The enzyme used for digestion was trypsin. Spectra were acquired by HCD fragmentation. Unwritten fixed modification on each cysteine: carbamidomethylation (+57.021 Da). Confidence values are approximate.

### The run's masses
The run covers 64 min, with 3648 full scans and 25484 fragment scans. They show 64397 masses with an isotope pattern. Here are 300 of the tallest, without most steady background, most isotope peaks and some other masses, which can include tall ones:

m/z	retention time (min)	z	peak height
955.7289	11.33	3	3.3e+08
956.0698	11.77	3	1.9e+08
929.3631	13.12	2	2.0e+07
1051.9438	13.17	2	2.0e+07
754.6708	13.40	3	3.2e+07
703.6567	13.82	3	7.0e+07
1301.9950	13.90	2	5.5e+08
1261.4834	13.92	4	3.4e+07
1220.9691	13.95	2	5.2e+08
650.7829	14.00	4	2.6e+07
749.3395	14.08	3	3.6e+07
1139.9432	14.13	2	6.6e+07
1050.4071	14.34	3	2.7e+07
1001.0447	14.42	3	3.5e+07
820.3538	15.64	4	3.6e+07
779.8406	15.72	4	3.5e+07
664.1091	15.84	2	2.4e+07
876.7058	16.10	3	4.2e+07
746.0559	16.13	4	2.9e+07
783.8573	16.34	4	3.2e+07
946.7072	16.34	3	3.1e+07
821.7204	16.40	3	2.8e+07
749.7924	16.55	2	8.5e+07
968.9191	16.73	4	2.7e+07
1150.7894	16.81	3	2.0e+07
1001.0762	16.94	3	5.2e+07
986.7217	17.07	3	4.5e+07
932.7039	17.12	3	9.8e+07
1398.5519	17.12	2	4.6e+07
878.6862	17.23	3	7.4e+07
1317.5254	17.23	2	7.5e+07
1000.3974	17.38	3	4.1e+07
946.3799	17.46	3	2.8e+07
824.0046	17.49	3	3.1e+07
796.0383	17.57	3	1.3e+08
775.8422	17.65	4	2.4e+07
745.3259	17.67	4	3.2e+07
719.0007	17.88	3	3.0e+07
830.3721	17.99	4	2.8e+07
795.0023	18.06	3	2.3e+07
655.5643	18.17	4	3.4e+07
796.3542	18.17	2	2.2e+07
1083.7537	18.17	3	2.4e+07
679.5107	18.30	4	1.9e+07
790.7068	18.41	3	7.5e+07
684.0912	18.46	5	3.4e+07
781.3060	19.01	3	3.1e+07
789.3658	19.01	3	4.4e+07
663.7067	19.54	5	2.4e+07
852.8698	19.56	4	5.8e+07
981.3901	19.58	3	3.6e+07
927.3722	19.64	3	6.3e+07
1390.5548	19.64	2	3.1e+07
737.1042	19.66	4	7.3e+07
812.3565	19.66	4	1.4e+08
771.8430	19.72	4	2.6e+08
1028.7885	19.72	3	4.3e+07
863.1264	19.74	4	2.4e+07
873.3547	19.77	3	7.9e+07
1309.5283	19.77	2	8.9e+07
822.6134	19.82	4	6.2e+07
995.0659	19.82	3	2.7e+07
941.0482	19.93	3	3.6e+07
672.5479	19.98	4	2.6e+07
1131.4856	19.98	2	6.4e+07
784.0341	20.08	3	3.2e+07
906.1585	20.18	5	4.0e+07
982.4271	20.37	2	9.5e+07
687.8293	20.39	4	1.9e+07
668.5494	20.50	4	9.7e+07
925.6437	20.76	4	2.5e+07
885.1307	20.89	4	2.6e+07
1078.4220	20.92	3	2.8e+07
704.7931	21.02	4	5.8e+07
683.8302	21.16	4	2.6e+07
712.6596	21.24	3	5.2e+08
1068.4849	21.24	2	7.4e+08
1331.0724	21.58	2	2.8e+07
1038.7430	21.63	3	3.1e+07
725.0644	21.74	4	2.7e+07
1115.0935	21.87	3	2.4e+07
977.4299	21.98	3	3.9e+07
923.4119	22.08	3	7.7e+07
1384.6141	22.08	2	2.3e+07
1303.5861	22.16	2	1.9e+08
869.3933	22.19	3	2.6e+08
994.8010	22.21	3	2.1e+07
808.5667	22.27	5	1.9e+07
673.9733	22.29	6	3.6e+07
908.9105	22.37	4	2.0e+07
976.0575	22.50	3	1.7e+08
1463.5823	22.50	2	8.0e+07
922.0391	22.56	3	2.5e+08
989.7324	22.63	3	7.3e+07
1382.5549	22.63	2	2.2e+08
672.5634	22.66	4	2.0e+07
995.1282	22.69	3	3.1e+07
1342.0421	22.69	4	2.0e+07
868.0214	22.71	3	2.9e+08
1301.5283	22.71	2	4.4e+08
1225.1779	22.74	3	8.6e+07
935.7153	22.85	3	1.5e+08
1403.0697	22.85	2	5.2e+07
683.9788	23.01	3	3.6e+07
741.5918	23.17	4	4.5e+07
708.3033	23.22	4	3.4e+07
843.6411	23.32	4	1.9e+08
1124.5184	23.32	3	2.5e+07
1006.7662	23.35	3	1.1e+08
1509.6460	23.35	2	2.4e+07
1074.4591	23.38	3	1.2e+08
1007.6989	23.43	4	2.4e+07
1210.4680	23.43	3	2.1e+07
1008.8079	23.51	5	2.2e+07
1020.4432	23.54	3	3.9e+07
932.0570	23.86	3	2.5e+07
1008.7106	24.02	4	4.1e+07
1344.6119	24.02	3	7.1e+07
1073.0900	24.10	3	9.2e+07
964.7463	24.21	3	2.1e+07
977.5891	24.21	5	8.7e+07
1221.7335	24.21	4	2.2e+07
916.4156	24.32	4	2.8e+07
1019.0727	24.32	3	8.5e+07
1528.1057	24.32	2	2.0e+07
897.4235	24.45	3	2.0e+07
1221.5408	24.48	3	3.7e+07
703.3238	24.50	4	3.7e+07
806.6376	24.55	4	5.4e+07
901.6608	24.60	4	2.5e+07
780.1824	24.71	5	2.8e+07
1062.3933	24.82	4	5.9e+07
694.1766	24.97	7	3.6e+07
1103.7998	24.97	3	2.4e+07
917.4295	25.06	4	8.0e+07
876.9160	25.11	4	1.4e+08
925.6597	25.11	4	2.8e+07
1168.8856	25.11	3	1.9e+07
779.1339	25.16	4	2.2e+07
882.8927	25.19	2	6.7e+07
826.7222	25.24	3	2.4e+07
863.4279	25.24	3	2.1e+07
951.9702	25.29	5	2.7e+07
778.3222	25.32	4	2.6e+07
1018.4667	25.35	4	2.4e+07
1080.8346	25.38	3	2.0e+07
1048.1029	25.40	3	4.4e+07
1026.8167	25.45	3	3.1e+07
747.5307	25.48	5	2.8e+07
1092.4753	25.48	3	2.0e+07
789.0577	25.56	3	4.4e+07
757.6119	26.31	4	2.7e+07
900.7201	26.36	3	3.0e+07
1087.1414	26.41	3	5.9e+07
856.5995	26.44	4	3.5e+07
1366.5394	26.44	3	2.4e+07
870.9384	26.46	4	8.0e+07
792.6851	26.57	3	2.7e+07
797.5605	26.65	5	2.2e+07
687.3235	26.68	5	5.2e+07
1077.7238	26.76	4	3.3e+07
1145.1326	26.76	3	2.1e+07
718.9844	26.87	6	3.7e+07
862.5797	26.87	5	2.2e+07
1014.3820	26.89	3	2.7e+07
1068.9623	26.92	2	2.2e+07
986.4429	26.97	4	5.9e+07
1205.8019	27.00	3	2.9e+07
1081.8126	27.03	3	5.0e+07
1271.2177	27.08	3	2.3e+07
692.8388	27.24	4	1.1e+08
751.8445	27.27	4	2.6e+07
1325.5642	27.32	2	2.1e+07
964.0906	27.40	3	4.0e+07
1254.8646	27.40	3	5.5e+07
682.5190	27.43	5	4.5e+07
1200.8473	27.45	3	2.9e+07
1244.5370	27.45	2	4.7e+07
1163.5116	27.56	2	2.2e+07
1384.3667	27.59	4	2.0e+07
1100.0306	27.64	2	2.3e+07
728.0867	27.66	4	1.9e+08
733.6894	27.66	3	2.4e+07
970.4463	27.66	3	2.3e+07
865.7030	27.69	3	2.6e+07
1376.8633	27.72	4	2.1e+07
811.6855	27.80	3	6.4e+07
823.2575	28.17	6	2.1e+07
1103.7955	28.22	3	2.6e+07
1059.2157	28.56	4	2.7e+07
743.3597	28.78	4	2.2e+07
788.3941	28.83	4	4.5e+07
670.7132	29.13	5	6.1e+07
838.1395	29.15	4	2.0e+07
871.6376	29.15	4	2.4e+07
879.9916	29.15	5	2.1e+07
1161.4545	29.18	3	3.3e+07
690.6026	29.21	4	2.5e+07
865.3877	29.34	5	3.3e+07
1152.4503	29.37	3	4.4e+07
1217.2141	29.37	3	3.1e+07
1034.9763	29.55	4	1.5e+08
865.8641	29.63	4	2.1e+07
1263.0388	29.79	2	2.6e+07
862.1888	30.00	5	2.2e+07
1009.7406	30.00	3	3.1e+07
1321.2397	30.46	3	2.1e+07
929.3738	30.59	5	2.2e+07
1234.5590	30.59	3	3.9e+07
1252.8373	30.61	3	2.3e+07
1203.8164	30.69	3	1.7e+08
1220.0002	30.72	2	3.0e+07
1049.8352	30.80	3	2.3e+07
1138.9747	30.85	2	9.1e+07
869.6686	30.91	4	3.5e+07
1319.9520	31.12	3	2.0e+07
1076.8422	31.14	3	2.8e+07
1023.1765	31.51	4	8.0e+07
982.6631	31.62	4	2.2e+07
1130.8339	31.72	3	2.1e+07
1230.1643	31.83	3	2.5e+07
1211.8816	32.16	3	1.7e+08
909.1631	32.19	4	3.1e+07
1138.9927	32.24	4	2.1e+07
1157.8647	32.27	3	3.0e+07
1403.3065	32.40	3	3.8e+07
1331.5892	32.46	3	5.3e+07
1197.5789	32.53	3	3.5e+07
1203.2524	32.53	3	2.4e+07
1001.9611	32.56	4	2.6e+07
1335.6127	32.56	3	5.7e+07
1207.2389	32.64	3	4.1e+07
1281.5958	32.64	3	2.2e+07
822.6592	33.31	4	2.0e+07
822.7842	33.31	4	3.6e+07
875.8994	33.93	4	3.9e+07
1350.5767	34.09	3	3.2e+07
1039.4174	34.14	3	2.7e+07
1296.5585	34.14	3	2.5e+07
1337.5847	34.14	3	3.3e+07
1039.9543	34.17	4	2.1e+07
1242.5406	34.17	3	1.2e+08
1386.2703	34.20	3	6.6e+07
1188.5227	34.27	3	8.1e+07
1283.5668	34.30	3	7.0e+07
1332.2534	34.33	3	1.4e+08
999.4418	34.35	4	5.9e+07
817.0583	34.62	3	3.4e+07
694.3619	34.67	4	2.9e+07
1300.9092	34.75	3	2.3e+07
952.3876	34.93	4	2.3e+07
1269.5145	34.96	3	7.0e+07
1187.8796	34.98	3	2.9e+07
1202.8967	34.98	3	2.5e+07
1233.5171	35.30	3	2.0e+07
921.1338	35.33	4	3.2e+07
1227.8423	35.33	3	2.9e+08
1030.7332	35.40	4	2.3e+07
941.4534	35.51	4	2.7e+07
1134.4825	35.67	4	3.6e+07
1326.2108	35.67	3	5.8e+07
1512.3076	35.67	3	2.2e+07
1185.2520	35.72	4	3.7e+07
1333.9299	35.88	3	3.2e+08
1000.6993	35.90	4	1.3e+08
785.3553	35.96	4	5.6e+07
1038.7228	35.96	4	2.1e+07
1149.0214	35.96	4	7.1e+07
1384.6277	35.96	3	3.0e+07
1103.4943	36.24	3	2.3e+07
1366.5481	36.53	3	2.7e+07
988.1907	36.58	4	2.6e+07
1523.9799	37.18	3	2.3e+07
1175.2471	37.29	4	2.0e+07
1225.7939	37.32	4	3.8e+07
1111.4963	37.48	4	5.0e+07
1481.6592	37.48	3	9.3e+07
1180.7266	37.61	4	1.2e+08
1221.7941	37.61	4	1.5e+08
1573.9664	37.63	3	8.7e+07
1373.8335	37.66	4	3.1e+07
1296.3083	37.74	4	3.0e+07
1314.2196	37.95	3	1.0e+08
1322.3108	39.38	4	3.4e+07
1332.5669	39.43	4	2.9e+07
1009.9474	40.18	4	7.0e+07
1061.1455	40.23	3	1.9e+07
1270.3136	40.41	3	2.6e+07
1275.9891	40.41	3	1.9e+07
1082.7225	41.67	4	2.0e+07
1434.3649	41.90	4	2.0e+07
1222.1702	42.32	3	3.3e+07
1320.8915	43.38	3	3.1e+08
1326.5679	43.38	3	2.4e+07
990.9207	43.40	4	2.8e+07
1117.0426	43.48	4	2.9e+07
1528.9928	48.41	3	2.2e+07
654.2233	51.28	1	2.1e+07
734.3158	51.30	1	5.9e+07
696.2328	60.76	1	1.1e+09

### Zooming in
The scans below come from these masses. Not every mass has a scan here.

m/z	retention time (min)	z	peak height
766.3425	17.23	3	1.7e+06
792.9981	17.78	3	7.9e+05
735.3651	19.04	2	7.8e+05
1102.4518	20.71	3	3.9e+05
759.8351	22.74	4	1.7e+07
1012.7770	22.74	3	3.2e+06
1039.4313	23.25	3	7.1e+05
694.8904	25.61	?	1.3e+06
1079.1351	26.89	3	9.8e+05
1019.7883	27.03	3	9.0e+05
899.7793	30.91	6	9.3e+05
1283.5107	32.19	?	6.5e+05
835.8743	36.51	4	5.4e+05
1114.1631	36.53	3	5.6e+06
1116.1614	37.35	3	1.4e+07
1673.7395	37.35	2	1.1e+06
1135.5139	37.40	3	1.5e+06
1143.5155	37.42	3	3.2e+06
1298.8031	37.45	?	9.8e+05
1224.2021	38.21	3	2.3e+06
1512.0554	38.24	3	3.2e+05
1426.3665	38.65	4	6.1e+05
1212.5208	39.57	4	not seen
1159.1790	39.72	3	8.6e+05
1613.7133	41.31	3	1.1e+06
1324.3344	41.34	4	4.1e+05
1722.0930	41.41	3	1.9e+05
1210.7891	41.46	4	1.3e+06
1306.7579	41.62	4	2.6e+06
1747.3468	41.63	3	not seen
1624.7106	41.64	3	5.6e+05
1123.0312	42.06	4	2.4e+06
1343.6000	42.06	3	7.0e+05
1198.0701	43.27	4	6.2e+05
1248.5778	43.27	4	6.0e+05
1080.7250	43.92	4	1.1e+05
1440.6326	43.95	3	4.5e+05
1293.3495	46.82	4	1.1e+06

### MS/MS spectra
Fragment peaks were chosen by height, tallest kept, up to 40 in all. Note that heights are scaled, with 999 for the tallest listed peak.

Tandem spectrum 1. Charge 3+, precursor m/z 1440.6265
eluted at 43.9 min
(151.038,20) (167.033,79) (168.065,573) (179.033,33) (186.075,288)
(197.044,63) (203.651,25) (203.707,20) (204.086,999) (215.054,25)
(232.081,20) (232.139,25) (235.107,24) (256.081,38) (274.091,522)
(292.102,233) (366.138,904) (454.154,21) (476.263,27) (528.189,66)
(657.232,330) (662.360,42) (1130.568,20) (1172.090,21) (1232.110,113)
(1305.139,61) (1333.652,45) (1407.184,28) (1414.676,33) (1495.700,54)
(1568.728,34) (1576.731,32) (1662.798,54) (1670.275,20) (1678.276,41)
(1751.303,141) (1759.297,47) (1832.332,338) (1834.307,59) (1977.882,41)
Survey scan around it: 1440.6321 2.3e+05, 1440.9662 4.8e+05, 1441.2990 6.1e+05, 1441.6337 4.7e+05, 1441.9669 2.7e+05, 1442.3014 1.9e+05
What it could be:
1. AYIQEFQEFSKN[Glycan:HexNAc4Hex5Fuc1NeuAc1]ISVMLGR - 90%
Interpreted peaks:
232.139 → y2
476.263 → y4
662.360 → y6
235.107 → b2
168.065 → ox HexNAc-2H2O
186.075 → ox HexNAc-H2O
204.086 → ox HexNAc
274.091 → ox NeuAc-H2O
292.102 → ox NeuAc
366.138 → ox HexHexNAc
528.189 → ox Hex2HexNAc
657.232 → ox HexHexNAcNeuAc
1130.568 → Y0++
1232.110 → Y1++
1305.139 → Y1+Fuc++
1333.652 → Y2++
1414.676 → Y3++
1495.700 → Y4++
1576.731 → Y5++

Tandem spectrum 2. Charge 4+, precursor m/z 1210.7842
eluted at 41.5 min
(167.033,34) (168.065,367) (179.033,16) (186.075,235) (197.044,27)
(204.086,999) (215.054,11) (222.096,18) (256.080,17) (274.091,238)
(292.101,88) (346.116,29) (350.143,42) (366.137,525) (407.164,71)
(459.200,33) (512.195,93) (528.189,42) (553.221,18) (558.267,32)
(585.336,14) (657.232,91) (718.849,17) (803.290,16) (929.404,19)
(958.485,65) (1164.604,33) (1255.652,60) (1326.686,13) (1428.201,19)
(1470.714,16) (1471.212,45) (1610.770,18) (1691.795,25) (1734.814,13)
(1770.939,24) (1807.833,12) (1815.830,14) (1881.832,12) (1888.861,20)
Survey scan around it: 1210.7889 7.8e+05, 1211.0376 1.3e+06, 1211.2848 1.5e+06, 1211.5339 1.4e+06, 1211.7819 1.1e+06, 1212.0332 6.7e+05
What it could be: no peptide assigned

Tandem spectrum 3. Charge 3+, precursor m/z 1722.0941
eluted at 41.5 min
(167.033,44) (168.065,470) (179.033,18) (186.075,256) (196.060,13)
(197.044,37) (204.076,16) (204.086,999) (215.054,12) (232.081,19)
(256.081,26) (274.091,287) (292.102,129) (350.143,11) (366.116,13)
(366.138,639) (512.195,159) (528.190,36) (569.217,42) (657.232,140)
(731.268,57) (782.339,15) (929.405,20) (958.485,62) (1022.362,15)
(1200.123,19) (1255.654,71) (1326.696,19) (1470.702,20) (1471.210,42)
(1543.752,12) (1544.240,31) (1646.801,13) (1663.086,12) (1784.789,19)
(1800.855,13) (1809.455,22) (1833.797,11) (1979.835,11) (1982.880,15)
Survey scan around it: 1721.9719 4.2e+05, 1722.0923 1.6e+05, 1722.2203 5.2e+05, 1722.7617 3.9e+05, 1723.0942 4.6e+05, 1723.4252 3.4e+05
What it could be:
1. NPNNDQVFPNGTLAPSIPIWGGSWR plus an N-glycan near 2426 Da; its composition is open, taking the precursor as the M+1 isotope peak - 90%
Interpreted peaks:
958.485 → y8
1255.654 → y11
1326.696 → y12
782.339 → b7
929.405 → b8
168.065 → ox HexNAc-2H2O
186.075 → ox HexNAc-H2O
204.086 → ox HexNAc
366.138 → ox HexHexNAc
512.195 → ox HexHexNAcFuc
528.190 → ox Hex2HexNAc
1470.702 → Y1++
1543.752 → Y1+Fuc++
1471.210 → Y1++ isotope
1544.240 → Y1+Fuc++ isotope

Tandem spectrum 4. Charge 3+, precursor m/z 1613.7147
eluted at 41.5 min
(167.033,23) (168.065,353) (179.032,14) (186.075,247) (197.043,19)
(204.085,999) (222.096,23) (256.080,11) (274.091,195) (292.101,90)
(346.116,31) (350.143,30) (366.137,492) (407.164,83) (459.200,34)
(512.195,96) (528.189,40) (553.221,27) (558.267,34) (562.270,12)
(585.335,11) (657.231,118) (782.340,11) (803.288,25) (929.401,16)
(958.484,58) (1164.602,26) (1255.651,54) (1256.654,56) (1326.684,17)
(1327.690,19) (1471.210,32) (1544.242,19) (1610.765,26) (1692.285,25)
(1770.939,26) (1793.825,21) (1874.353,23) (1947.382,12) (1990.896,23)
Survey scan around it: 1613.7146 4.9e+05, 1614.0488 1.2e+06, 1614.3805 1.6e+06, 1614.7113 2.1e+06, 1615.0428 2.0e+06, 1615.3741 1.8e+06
What it could be: no reliable match

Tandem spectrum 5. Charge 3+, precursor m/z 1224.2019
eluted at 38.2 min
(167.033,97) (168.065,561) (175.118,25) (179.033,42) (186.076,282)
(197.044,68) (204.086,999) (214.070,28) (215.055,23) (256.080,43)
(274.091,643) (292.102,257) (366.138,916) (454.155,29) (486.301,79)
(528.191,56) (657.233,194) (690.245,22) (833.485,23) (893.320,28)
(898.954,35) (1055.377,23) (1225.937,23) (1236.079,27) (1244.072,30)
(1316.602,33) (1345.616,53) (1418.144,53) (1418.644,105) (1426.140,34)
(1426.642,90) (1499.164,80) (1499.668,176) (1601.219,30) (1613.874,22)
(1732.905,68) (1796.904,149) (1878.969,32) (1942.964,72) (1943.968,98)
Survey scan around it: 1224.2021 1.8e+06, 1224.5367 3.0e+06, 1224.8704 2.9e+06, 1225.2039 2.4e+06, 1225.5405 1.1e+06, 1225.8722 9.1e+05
What it could be:
1. M[Oxidation]IENGSLSFLPTLR, glycosylated (about 2077 Da of glycan, composition uncertain) - 90%
Interpreted peaks:
175.118 → y1
486.301 → y4
833.485 → y7
168.065 → ox HexNAc-2H2O
186.076 → ox HexNAc-H2O
204.086 → ox HexNAc
366.138 → ox HexHexNAc
528.191 → ox Hex2HexNAc
898.954 → Y1++
1796.904 → Y1
1942.964 → Y1+Fuc
1943.968 → Y1+Fuc isotope

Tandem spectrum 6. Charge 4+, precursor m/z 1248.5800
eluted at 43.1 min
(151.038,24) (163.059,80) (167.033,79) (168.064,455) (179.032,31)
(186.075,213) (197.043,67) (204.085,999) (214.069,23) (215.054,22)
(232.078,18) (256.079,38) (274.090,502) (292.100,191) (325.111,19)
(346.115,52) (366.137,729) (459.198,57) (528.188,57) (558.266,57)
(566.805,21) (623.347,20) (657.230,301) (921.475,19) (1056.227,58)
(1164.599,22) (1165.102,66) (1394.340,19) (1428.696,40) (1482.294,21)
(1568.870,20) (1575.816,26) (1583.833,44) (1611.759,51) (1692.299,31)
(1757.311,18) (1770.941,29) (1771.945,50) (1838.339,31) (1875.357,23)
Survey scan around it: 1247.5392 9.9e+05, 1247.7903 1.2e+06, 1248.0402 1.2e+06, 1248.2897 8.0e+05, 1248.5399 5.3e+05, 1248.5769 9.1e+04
What it could be: not identified

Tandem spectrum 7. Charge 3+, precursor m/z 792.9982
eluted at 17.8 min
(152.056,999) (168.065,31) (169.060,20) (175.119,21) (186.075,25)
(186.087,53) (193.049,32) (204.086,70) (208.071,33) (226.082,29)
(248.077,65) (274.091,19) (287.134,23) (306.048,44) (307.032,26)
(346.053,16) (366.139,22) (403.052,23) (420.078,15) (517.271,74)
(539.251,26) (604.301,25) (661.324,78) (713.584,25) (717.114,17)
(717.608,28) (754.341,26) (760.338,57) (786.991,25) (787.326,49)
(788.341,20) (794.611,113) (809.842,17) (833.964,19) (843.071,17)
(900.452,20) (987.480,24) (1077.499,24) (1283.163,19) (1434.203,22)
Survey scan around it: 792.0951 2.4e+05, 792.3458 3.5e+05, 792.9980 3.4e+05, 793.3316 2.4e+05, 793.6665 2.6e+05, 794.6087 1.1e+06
What it could be:
1. GQTPNHNQQDGDSGS[Phospho]LGSPSASR - 70%
2. GQTPNHNQQDGDS[Phospho]GSLGSPSASR - 15%
The fragments leave the site open.
Interpreted peaks (first sequence):
175.119 → y1
517.271 → y5
604.301 → y6
661.324 → y7
186.087 → b2
287.134 → b3
900.452 → y10-H3PO4
987.480 → y11-H3PO4
169.060 → b2-NH3
809.842 → b16-H3PO4++
760.338 → prec-H3PO4+++
786.991 → prec-H2O+++
787.326 → prec-NH3+++

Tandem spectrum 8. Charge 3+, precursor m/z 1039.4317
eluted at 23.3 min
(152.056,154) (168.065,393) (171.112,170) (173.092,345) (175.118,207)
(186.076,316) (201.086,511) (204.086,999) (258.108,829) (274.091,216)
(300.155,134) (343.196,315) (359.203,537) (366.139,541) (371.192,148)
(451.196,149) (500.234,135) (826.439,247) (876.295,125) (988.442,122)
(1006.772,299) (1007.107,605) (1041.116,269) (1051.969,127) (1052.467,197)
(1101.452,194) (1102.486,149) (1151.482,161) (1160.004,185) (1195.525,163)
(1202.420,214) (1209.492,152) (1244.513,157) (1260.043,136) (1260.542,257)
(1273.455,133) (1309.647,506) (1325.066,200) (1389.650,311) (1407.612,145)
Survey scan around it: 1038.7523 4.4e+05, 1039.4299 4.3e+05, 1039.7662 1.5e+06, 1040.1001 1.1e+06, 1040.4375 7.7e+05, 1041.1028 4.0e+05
What it could be:
1. AEGLEEADTGASGCHSHPEEQPTSIS[Phospho]PSR - 70%
2. AEGLEEADTGASGCHSHPEEQPTS[Phospho]ISPSR - 10%
3. AEGLEEADTGASGCHSHPEEQPT[Phospho]SISPSR - 5%
The fragments leave the site open.
Interpreted peaks (first sequence):
175.118 → y1
359.203 → y3
1052.467 → y9
1407.612 → y12
1151.482 → y21++
1244.513 → y23++
201.086 → b2
258.108 → b3
371.192 → b4
500.234 → b5
826.439 → y8-H3PO4
1309.647 → y12-H3PO4
1051.969 → y20-H3PO4++
1102.486 → y21-H3PO4++
1160.004 → y22-H3PO4++
1195.525 → y23-H3PO4++
1260.043 → y24-H3PO4++
173.092 → a2
343.196 → a4
1006.772 → prec-H3PO4+++
171.112 → internal-GL
300.155 → internal-EGL
1007.107 → prec-H3PO4+++ isotope
1260.542 → y24-H3PO4++ isotope

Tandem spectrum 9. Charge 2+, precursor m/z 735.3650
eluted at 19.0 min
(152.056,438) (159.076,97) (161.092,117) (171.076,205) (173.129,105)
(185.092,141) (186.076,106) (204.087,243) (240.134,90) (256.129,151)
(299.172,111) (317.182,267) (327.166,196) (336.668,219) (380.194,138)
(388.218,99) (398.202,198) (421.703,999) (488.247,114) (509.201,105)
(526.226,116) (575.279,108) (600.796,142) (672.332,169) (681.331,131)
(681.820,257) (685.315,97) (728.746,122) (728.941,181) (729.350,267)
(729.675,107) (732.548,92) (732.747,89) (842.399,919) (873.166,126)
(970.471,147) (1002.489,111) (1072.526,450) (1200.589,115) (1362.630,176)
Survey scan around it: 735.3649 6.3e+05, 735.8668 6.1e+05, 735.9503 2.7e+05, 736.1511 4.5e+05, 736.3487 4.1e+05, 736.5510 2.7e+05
What it could be:
1. SPAAAPGGTDEKPSGK - 90%
Interpreted peaks:
388.218 → y4
1072.526 → y11
185.092 → b2
256.129 → b3
327.166 → b4
398.202 → b5
380.194 → b5-H2O
299.172 → a4

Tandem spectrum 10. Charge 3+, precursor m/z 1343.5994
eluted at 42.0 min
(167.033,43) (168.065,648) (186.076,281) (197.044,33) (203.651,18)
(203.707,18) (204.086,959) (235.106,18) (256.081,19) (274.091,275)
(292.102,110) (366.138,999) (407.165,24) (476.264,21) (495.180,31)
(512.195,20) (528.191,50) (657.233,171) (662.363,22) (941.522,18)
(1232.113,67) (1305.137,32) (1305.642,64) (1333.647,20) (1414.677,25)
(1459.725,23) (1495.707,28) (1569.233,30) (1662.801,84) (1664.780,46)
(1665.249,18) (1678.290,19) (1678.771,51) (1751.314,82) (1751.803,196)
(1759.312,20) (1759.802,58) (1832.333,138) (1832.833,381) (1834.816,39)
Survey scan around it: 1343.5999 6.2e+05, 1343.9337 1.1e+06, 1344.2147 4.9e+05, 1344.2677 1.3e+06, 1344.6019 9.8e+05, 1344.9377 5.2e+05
What it could be: no peptide assigned

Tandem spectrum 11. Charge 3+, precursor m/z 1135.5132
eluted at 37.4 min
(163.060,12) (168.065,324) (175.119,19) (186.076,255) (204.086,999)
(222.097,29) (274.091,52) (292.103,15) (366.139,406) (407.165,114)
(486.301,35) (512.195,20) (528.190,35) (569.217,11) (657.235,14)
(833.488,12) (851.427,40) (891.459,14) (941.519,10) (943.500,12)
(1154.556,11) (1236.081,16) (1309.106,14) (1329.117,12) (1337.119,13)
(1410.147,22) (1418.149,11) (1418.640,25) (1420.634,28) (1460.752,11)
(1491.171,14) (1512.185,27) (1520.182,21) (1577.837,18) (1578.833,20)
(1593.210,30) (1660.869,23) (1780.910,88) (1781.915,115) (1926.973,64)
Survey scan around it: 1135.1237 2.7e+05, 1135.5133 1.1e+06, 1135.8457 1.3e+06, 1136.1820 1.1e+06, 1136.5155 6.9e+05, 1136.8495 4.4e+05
What it could be:
1. MIENGSLSFLPTLR plus an N-glycan near 1826 Da; its composition is open, taking the precursor as the M+1 isotope peak - 90%
Interpreted peaks:
175.119 → y1
486.301 → y4
833.488 → y7
168.065 → ox HexNAc-2H2O
186.076 → ox HexNAc-H2O
204.086 → ox HexNAc
366.139 → ox HexHexNAc
528.190 → ox Hex2HexNAc
1154.556 → Y4++
1577.837 → Y0
1780.910 → Y1
1578.833 → Y0 isotope
1781.915 → Y1 isotope

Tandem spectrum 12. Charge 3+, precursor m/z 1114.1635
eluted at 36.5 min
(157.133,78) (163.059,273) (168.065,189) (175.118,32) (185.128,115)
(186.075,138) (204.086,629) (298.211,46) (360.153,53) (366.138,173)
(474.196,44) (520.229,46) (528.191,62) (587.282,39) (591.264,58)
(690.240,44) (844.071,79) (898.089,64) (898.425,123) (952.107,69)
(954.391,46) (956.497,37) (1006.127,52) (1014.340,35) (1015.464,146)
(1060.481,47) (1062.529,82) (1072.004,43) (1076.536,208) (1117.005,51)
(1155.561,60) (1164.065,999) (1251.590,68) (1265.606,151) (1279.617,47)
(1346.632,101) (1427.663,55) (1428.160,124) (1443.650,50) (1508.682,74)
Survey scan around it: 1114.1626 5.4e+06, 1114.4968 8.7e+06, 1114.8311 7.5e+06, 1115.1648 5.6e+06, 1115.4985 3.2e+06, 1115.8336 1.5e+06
What it could be:
1. ALLPFDNLHDDPCLLTN[Glycan:HexNAc2Hex5]R - 90%
Interpreted peaks:
175.118 → y1
185.128 → b2
298.211 → b3
1251.590 → b11
1508.682 → b13
157.133 → a2
168.065 → ox HexNAc-2H2O
186.075 → ox HexNAc-H2O
204.086 → ox HexNAc
366.138 → ox HexHexNAc
528.191 → ox Hex2HexNAc
844.071 → Y2+++
898.089 → Y3+++
952.107 → Y4+++
1006.127 → Y5+++
1062.529 → Y0++
1164.065 → Y1++
1265.606 → Y2++
1346.632 → Y3++
1427.663 → Y4++
360.153 → internal-PFD
474.196 → internal-PFDN
587.282 → internal-PFDNL
898.425 → Y3+++ isotope
1428.160 → Y4++ isotope

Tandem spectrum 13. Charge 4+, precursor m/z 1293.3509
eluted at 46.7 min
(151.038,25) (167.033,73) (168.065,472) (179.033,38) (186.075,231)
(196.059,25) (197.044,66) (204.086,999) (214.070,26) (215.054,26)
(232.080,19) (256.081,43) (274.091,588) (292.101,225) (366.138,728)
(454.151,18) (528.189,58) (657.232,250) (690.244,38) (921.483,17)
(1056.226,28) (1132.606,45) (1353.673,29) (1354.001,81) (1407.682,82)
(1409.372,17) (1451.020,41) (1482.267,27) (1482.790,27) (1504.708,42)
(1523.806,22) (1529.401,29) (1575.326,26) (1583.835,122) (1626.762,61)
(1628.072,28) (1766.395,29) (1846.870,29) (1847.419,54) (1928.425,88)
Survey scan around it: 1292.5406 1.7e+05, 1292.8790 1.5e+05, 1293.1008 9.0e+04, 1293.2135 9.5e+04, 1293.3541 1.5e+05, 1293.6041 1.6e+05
What it could be: no peptide assigned

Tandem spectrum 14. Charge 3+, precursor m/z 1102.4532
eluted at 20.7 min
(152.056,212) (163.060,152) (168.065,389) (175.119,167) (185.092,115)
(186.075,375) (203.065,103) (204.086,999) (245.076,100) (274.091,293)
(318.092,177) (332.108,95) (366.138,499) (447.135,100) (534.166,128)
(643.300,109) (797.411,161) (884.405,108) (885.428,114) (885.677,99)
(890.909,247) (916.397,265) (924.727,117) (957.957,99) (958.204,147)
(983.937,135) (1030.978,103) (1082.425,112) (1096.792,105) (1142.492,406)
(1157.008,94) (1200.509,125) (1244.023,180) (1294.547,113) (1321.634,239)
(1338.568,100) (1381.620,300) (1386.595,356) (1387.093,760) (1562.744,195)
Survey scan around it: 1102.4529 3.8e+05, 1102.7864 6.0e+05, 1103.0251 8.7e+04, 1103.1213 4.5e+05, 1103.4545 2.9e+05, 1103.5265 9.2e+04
What it could be:
1. SDDESPSTSSGSSDADQRDPAAPEPEEQEER - 90%
Interpreted peaks:
175.119 → y1
916.397 → y7
1142.492 → y9
1381.620 → y12
890.909 → y15++
983.937 → y17++
1200.509 → y22++
1294.547 → y24++
1386.595 → y26++
203.065 → b2
318.092 → b3
447.135 → b4
534.166 → b5
1082.425 → b22++
332.108 → internal-DES
1387.093 → y26++ isotope

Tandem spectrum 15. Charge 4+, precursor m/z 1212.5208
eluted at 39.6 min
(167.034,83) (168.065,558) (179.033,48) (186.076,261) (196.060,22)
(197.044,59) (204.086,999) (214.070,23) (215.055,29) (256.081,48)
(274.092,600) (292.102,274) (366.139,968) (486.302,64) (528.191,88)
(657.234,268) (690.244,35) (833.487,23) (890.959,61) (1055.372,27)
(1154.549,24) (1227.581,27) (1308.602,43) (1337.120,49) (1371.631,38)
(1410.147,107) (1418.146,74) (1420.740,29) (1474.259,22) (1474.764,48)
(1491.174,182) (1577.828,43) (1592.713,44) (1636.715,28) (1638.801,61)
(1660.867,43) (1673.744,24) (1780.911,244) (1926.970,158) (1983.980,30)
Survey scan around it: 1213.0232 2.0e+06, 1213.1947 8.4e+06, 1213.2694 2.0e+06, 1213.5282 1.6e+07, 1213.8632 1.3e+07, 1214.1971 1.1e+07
What it could be: no confident match

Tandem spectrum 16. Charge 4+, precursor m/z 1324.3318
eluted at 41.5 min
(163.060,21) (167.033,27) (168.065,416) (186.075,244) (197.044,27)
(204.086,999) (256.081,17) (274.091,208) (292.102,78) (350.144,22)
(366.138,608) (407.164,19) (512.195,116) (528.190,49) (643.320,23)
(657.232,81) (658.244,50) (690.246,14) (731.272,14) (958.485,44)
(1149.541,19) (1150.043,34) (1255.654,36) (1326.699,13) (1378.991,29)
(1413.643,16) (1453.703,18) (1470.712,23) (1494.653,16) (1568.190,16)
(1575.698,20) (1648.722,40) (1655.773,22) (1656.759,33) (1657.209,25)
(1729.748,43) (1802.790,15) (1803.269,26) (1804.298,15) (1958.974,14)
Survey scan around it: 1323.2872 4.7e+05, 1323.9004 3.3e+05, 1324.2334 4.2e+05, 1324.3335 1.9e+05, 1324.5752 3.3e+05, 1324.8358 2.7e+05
What it could be: no peptide assigned

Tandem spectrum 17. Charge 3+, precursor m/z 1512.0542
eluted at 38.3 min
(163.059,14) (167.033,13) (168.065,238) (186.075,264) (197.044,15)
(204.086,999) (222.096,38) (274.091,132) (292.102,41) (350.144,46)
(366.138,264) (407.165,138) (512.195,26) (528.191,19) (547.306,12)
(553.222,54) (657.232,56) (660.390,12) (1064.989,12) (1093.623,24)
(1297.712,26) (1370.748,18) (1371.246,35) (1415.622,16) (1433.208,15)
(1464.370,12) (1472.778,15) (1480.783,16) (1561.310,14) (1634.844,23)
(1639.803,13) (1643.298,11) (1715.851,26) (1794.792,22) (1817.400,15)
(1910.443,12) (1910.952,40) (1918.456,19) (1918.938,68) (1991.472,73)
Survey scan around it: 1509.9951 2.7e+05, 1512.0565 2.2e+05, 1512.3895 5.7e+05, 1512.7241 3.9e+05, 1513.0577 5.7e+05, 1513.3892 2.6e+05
What it could be: no reliable match

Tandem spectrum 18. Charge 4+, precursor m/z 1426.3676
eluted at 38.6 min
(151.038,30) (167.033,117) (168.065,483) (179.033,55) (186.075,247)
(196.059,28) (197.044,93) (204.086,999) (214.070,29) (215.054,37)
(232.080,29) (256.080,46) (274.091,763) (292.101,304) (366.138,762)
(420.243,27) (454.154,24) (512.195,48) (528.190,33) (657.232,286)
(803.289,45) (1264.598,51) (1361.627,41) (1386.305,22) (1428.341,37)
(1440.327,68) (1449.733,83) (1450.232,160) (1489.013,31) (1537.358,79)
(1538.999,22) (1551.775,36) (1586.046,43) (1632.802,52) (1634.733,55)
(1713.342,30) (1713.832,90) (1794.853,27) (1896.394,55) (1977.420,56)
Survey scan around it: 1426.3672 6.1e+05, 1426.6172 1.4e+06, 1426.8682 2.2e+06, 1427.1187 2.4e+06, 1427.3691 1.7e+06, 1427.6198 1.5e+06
What it could be: no confident match

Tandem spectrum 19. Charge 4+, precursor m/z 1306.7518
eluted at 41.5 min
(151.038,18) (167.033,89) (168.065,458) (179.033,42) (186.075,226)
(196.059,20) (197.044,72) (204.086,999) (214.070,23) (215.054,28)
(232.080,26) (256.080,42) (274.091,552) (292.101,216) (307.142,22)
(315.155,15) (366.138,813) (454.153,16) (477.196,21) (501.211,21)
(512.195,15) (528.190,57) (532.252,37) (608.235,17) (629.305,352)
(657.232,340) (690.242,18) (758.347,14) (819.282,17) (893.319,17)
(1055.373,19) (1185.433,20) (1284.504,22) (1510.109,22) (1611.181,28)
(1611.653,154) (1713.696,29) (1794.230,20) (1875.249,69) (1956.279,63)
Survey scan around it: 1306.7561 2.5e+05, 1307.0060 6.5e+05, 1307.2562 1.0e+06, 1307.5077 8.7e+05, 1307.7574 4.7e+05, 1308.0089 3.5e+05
What it could be: none found

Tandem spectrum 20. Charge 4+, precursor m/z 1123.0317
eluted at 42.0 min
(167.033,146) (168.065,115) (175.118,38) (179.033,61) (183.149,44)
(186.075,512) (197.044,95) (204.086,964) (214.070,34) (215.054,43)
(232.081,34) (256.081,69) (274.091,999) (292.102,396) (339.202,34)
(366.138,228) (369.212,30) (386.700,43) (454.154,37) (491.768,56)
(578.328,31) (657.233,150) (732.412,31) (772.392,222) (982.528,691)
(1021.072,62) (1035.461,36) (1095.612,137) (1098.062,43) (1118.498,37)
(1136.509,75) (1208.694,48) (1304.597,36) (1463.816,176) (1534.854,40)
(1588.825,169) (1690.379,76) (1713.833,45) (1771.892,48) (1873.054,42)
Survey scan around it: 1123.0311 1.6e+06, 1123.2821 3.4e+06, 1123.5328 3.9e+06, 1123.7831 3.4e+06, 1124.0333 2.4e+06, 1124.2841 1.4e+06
What it could be: not identified

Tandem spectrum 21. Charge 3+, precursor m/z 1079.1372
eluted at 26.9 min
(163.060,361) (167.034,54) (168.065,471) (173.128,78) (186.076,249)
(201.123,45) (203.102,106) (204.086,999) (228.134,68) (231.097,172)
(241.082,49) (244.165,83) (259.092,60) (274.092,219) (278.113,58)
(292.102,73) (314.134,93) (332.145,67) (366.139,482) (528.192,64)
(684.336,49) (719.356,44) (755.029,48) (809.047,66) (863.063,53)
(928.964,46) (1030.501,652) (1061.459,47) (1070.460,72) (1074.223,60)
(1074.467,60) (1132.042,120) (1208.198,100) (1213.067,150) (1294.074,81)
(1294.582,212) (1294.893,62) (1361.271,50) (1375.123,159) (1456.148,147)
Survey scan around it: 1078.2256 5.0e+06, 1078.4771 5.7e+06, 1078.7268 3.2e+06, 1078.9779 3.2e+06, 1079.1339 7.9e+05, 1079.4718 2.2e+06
What it could be: none found

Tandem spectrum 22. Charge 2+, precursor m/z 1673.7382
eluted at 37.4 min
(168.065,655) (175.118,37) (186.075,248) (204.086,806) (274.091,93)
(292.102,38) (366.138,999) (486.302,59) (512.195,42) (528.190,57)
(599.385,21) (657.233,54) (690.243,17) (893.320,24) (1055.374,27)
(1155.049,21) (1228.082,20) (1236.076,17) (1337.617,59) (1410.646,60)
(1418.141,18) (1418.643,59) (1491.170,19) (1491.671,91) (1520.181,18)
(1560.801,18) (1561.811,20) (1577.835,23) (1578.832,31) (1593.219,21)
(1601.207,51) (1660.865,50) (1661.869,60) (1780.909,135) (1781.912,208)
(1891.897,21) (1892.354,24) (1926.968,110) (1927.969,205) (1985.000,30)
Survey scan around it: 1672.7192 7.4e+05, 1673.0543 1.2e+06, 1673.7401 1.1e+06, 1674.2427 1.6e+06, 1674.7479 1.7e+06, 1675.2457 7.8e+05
What it could be:
1. MIENGSLSFLPTLR plus an N-glycan near 1769 Da; its composition is open - 90%
Interpreted peaks:
175.118 → y1
486.302 → y4
599.385 → y5
168.065 → ox HexNAc-2H2O
186.075 → ox HexNAc-H2O
204.086 → ox HexNAc
366.138 → ox HexHexNAc
512.195 → ox HexHexNAcFuc
528.190 → ox Hex2HexNAc
1577.835 → Y0
1780.909 → Y1
1926.968 → Y1+Fuc
1578.832 → Y0 isotope
1781.912 → Y1 isotope
1927.969 → Y1+Fuc isotope

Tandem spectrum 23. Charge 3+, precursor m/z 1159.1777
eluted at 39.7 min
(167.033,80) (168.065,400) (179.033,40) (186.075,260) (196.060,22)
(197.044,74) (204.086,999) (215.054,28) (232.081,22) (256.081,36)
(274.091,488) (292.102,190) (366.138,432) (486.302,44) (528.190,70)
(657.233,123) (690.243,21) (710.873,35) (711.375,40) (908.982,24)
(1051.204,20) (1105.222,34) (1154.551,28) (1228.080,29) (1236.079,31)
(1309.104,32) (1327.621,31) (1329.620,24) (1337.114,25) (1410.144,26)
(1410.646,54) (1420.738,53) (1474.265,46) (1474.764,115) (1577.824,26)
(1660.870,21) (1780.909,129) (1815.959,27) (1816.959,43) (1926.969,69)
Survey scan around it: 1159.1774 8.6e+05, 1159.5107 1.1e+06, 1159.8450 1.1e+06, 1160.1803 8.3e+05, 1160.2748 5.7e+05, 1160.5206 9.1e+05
What it could be: unassigned

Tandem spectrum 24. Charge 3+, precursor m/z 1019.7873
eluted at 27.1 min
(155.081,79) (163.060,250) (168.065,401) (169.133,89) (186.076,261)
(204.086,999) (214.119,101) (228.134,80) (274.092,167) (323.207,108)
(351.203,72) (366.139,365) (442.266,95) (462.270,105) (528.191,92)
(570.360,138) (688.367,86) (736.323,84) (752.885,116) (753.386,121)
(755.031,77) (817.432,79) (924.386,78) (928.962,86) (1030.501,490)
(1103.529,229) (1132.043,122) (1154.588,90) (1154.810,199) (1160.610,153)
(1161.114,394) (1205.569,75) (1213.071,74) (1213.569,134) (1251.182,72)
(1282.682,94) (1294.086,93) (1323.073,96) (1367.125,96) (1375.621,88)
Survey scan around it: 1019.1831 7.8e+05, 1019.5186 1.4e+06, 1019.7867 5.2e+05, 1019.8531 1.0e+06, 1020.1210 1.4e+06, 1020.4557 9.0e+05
What it could be: no reliable match

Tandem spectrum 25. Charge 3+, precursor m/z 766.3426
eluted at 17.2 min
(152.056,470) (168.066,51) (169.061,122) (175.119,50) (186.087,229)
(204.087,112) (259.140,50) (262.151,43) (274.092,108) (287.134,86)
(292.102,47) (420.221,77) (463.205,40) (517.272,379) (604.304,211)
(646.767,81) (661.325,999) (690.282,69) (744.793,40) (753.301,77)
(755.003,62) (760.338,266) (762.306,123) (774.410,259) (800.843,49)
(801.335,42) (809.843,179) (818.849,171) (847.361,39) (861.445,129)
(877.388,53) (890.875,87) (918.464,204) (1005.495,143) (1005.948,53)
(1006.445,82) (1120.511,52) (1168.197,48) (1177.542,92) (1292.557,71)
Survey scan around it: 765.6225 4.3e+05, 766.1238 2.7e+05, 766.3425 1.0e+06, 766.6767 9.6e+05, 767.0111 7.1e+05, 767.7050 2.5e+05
What it could be:
1. GQTPNHNQQDGDSGSLGSPSASR - 99%
Interpreted peaks:
175.119 → y1
262.151 → y2
420.221 → y4
517.272 → y5
259.140 → y5++
604.304 → y6
661.325 → y7
774.410 → y8
861.445 → y9
918.464 → y10
1005.495 → y11
1120.511 → y12
1177.542 → y13
1292.557 → y14
1005.948 → y20++
186.087 → b2
287.134 → b3
877.388 → b8
646.767 → b12++
690.282 → b13++
762.306 → b15++
818.849 → b16++
847.361 → b17++
890.875 → b18++
169.061 → b2-NH3
753.301 → b15-H2O++
809.843 → b16-H2O++
760.338 → prec-H2O+++
463.205 → internal-PNHN
1006.445 → y20++ isotope

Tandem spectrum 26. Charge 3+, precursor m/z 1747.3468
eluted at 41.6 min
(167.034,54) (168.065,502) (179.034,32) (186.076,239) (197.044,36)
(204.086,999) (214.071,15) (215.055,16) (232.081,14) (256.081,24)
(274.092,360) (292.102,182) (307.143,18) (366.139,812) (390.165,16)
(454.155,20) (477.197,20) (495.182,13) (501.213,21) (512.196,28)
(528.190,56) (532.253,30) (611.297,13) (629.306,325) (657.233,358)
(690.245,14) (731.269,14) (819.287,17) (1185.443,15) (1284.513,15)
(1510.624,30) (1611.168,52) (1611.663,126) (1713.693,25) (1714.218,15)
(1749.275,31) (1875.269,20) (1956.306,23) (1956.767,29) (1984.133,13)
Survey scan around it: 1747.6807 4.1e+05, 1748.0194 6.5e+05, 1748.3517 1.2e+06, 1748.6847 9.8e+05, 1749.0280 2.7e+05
What it could be: none found

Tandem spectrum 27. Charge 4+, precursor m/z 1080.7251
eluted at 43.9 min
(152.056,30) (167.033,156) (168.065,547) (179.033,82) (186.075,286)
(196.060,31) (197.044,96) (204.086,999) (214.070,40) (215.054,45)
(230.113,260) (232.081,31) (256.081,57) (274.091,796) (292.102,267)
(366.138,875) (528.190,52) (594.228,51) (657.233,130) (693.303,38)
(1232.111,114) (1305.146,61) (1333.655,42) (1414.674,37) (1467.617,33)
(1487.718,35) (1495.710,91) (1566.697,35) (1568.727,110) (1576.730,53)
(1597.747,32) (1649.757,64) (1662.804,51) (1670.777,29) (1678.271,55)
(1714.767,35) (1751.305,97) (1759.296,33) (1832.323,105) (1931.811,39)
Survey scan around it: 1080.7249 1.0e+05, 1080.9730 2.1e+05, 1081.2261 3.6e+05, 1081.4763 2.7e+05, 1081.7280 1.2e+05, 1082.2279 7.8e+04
What it could be: no peptide assigned

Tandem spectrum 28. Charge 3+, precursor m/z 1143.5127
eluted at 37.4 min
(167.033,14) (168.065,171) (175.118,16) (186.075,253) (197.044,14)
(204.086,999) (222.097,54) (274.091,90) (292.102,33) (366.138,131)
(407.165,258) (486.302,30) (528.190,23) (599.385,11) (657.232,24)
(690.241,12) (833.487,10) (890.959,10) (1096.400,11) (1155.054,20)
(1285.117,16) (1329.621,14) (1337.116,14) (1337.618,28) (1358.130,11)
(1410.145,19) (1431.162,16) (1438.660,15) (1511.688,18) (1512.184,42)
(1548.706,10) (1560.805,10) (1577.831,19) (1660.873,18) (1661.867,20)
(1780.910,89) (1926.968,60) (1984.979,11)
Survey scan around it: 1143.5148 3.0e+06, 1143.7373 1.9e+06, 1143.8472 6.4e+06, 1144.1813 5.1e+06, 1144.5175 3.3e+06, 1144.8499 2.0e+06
What it could be:
1. MIENGSLSFLPTLR, glycosylated (about 1851 Da of glycan, composition uncertain) - 90%
Interpreted peaks:
175.118 → y1
486.302 → y4
599.385 → y5
833.487 → y7
168.065 → ox HexNAc-2H2O
186.075 → ox HexNAc-H2O
204.086 → ox HexNAc
366.138 → ox HexHexNAc
528.190 → ox Hex2HexNAc
890.959 → Y1++
1577.831 → Y0
1780.910 → Y1
1926.968 → Y1+Fuc

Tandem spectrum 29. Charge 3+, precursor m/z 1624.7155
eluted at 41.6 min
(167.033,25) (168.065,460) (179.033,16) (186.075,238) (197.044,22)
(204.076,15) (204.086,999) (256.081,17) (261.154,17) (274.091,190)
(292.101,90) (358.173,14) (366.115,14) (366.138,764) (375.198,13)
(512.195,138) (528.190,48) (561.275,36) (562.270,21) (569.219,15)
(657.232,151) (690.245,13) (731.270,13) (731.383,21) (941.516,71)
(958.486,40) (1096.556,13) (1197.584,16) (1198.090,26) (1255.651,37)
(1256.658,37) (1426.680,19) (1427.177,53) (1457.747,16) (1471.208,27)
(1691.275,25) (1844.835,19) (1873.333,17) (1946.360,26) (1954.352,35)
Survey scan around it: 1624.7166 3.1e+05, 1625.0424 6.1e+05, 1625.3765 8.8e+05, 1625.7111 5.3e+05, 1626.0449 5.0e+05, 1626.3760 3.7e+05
What it could be: not identified

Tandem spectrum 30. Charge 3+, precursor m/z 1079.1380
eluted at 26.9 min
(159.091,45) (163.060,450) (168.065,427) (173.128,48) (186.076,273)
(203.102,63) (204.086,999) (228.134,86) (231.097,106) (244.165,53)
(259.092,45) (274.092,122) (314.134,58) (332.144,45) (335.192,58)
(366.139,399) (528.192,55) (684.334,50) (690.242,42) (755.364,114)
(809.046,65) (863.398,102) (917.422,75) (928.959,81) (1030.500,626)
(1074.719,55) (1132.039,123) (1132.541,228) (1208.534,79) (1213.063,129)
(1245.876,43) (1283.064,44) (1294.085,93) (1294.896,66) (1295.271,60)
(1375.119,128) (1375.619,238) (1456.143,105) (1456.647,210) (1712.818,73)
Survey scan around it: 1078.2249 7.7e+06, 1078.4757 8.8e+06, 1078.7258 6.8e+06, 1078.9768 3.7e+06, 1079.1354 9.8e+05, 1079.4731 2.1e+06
What it could be:
1. VQWEKNTTSVWYTSK, glycosylated (about 1378 Da of glycan, composition uncertain) - 90%
Interpreted peaks:
335.192 → y3
684.334 → y5
228.134 → b2
168.065 → ox HexNAc-2H2O
186.076 → ox HexNAc-H2O
204.086 → ox HexNAc
366.139 → ox HexHexNAc
528.192 → ox Hex2HexNAc
809.046 → Y3+++
928.959 → Y0++
1030.500 → Y1++
1132.039 → Y2++
1213.063 → Y3++
1294.085 → Y4++
1375.119 → Y5++
203.102 → internal-TT
159.091 → immonium W
1132.541 → Y2++ isotope
1375.619 → Y5++ isotope

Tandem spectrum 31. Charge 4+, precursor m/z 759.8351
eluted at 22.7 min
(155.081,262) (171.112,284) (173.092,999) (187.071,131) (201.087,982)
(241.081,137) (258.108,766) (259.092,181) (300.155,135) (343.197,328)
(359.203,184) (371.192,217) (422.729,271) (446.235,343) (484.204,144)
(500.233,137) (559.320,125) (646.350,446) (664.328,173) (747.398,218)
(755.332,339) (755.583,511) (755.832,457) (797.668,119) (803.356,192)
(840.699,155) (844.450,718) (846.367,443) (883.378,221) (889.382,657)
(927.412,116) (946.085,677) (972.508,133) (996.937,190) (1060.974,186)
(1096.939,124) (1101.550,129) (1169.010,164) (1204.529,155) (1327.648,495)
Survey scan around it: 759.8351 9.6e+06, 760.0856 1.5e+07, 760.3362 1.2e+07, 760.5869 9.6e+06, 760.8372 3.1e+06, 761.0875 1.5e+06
What it could be:
1. AEGLEEADTGASGCHSHPEEQPTSISPSR - 99%
Interpreted peaks:
359.203 → y3
446.235 → y4
559.320 → y5
646.350 → y6
747.398 → y7
844.450 → y8
422.729 → y8++
972.508 → y9
1101.550 → y10
1327.648 → y12
664.328 → y12++
996.937 → y18++
1060.974 → y20++
1169.010 → y22++
1204.529 → y23++
803.356 → y23+++
846.367 → y24+++
889.382 → y25+++
946.085 → y27+++
201.087 → b2
258.108 → b3
371.192 → b4
500.233 → b5
1096.939 → b21++
797.668 → b23+++
173.092 → a2
343.197 → a4
755.332 → prec-H2O++++
755.583 → prec-NH3++++
171.112 → internal-GL
187.071 → internal-EG
241.081 → internal-EE-H2O
259.092 → internal-EE
300.155 → internal-EGL
484.204 → internal-PEEQ
755.832 → prec-NH3++++ isotope

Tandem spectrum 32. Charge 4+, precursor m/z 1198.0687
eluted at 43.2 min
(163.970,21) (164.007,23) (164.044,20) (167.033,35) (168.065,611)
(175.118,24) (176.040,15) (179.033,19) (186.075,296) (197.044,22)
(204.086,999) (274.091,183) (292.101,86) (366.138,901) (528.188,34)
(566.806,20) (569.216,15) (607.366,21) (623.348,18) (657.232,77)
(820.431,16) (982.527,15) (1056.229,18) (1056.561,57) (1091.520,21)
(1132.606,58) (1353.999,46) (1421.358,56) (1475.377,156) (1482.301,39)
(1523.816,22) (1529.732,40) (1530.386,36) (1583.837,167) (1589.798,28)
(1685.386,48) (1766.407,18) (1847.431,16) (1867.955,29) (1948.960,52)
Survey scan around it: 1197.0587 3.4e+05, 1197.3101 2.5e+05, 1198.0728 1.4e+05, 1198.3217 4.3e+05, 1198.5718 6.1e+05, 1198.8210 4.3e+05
What it could be: unknown

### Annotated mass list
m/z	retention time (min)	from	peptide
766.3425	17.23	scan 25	GQTPNHNQQDGDSGSLGSPSASR
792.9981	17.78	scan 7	GQTPNHNQQDGDSGS[Phospho]LGSPSASR (site uncertain)
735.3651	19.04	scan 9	SPAAAPGGTDEKPSGK
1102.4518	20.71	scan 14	SDDESPSTSSGSSDADQRDPAAPEPEEQEER
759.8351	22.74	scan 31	AEGLEEADTGASGCHSHPEEQPTSISPSR
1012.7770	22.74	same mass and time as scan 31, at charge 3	AEGLEEADTGASGCHSHPEEQPTSISPSR
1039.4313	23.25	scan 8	AEGLEEADTGASGCHSHPEEQPTSIS[Phospho]PSR (site uncertain)
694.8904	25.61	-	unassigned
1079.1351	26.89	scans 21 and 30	VQWEKNTTSVWYTSK carrying about 1378 Da of N-glycan of unsettled composition
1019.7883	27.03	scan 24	unassigned
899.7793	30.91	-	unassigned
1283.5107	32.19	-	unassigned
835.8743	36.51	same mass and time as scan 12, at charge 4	ALLPFDNLHDDPCLLTN[Glycan:HexNAc2Hex5]R
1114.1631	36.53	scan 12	ALLPFDNLHDDPCLLTN[Glycan:HexNAc2Hex5]R
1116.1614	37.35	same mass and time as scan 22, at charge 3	MIENGSLSFLPTLR plus an N-glycan near 1769 Da; its composition is open
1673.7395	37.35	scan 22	MIENGSLSFLPTLR with an N-glycan of about 1769 Da, composition not settled
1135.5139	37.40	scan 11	MIENGSLSFLPTLR with an N-glycan of about 1826 Da, composition not settled, taking the precursor as the M+1 isotope peak
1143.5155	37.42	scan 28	MIENGSLSFLPTLR carrying about 1851 Da of N-glycan of unsettled composition
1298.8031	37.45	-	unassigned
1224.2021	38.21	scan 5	M[Oxidation]IENGSLSFLPTLR, glycosylated (about 2077 Da of glycan, composition uncertain)
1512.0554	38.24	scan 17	unassigned
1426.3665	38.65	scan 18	unassigned
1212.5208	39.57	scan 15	unassigned
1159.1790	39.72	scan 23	unassigned
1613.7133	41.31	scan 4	unassigned
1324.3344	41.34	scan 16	unassigned
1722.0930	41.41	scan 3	NPNNDQVFPNGTLAPSIPIWGGSWR with an N-glycan of about 2426 Da, composition not settled, taking the precursor as the M+1 isotope peak
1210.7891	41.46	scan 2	unassigned
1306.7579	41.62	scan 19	unassigned
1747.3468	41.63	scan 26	unassigned
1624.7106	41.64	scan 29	unassigned
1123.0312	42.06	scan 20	unassigned
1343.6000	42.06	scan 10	unassigned
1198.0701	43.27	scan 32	unassigned
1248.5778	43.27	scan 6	unassigned
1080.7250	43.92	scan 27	unassigned
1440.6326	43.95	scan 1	AYIQEFQEFSKN[Glycan:HexNAc4Hex5Fuc1NeuAc1]ISVMLGR
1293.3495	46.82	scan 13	unassigned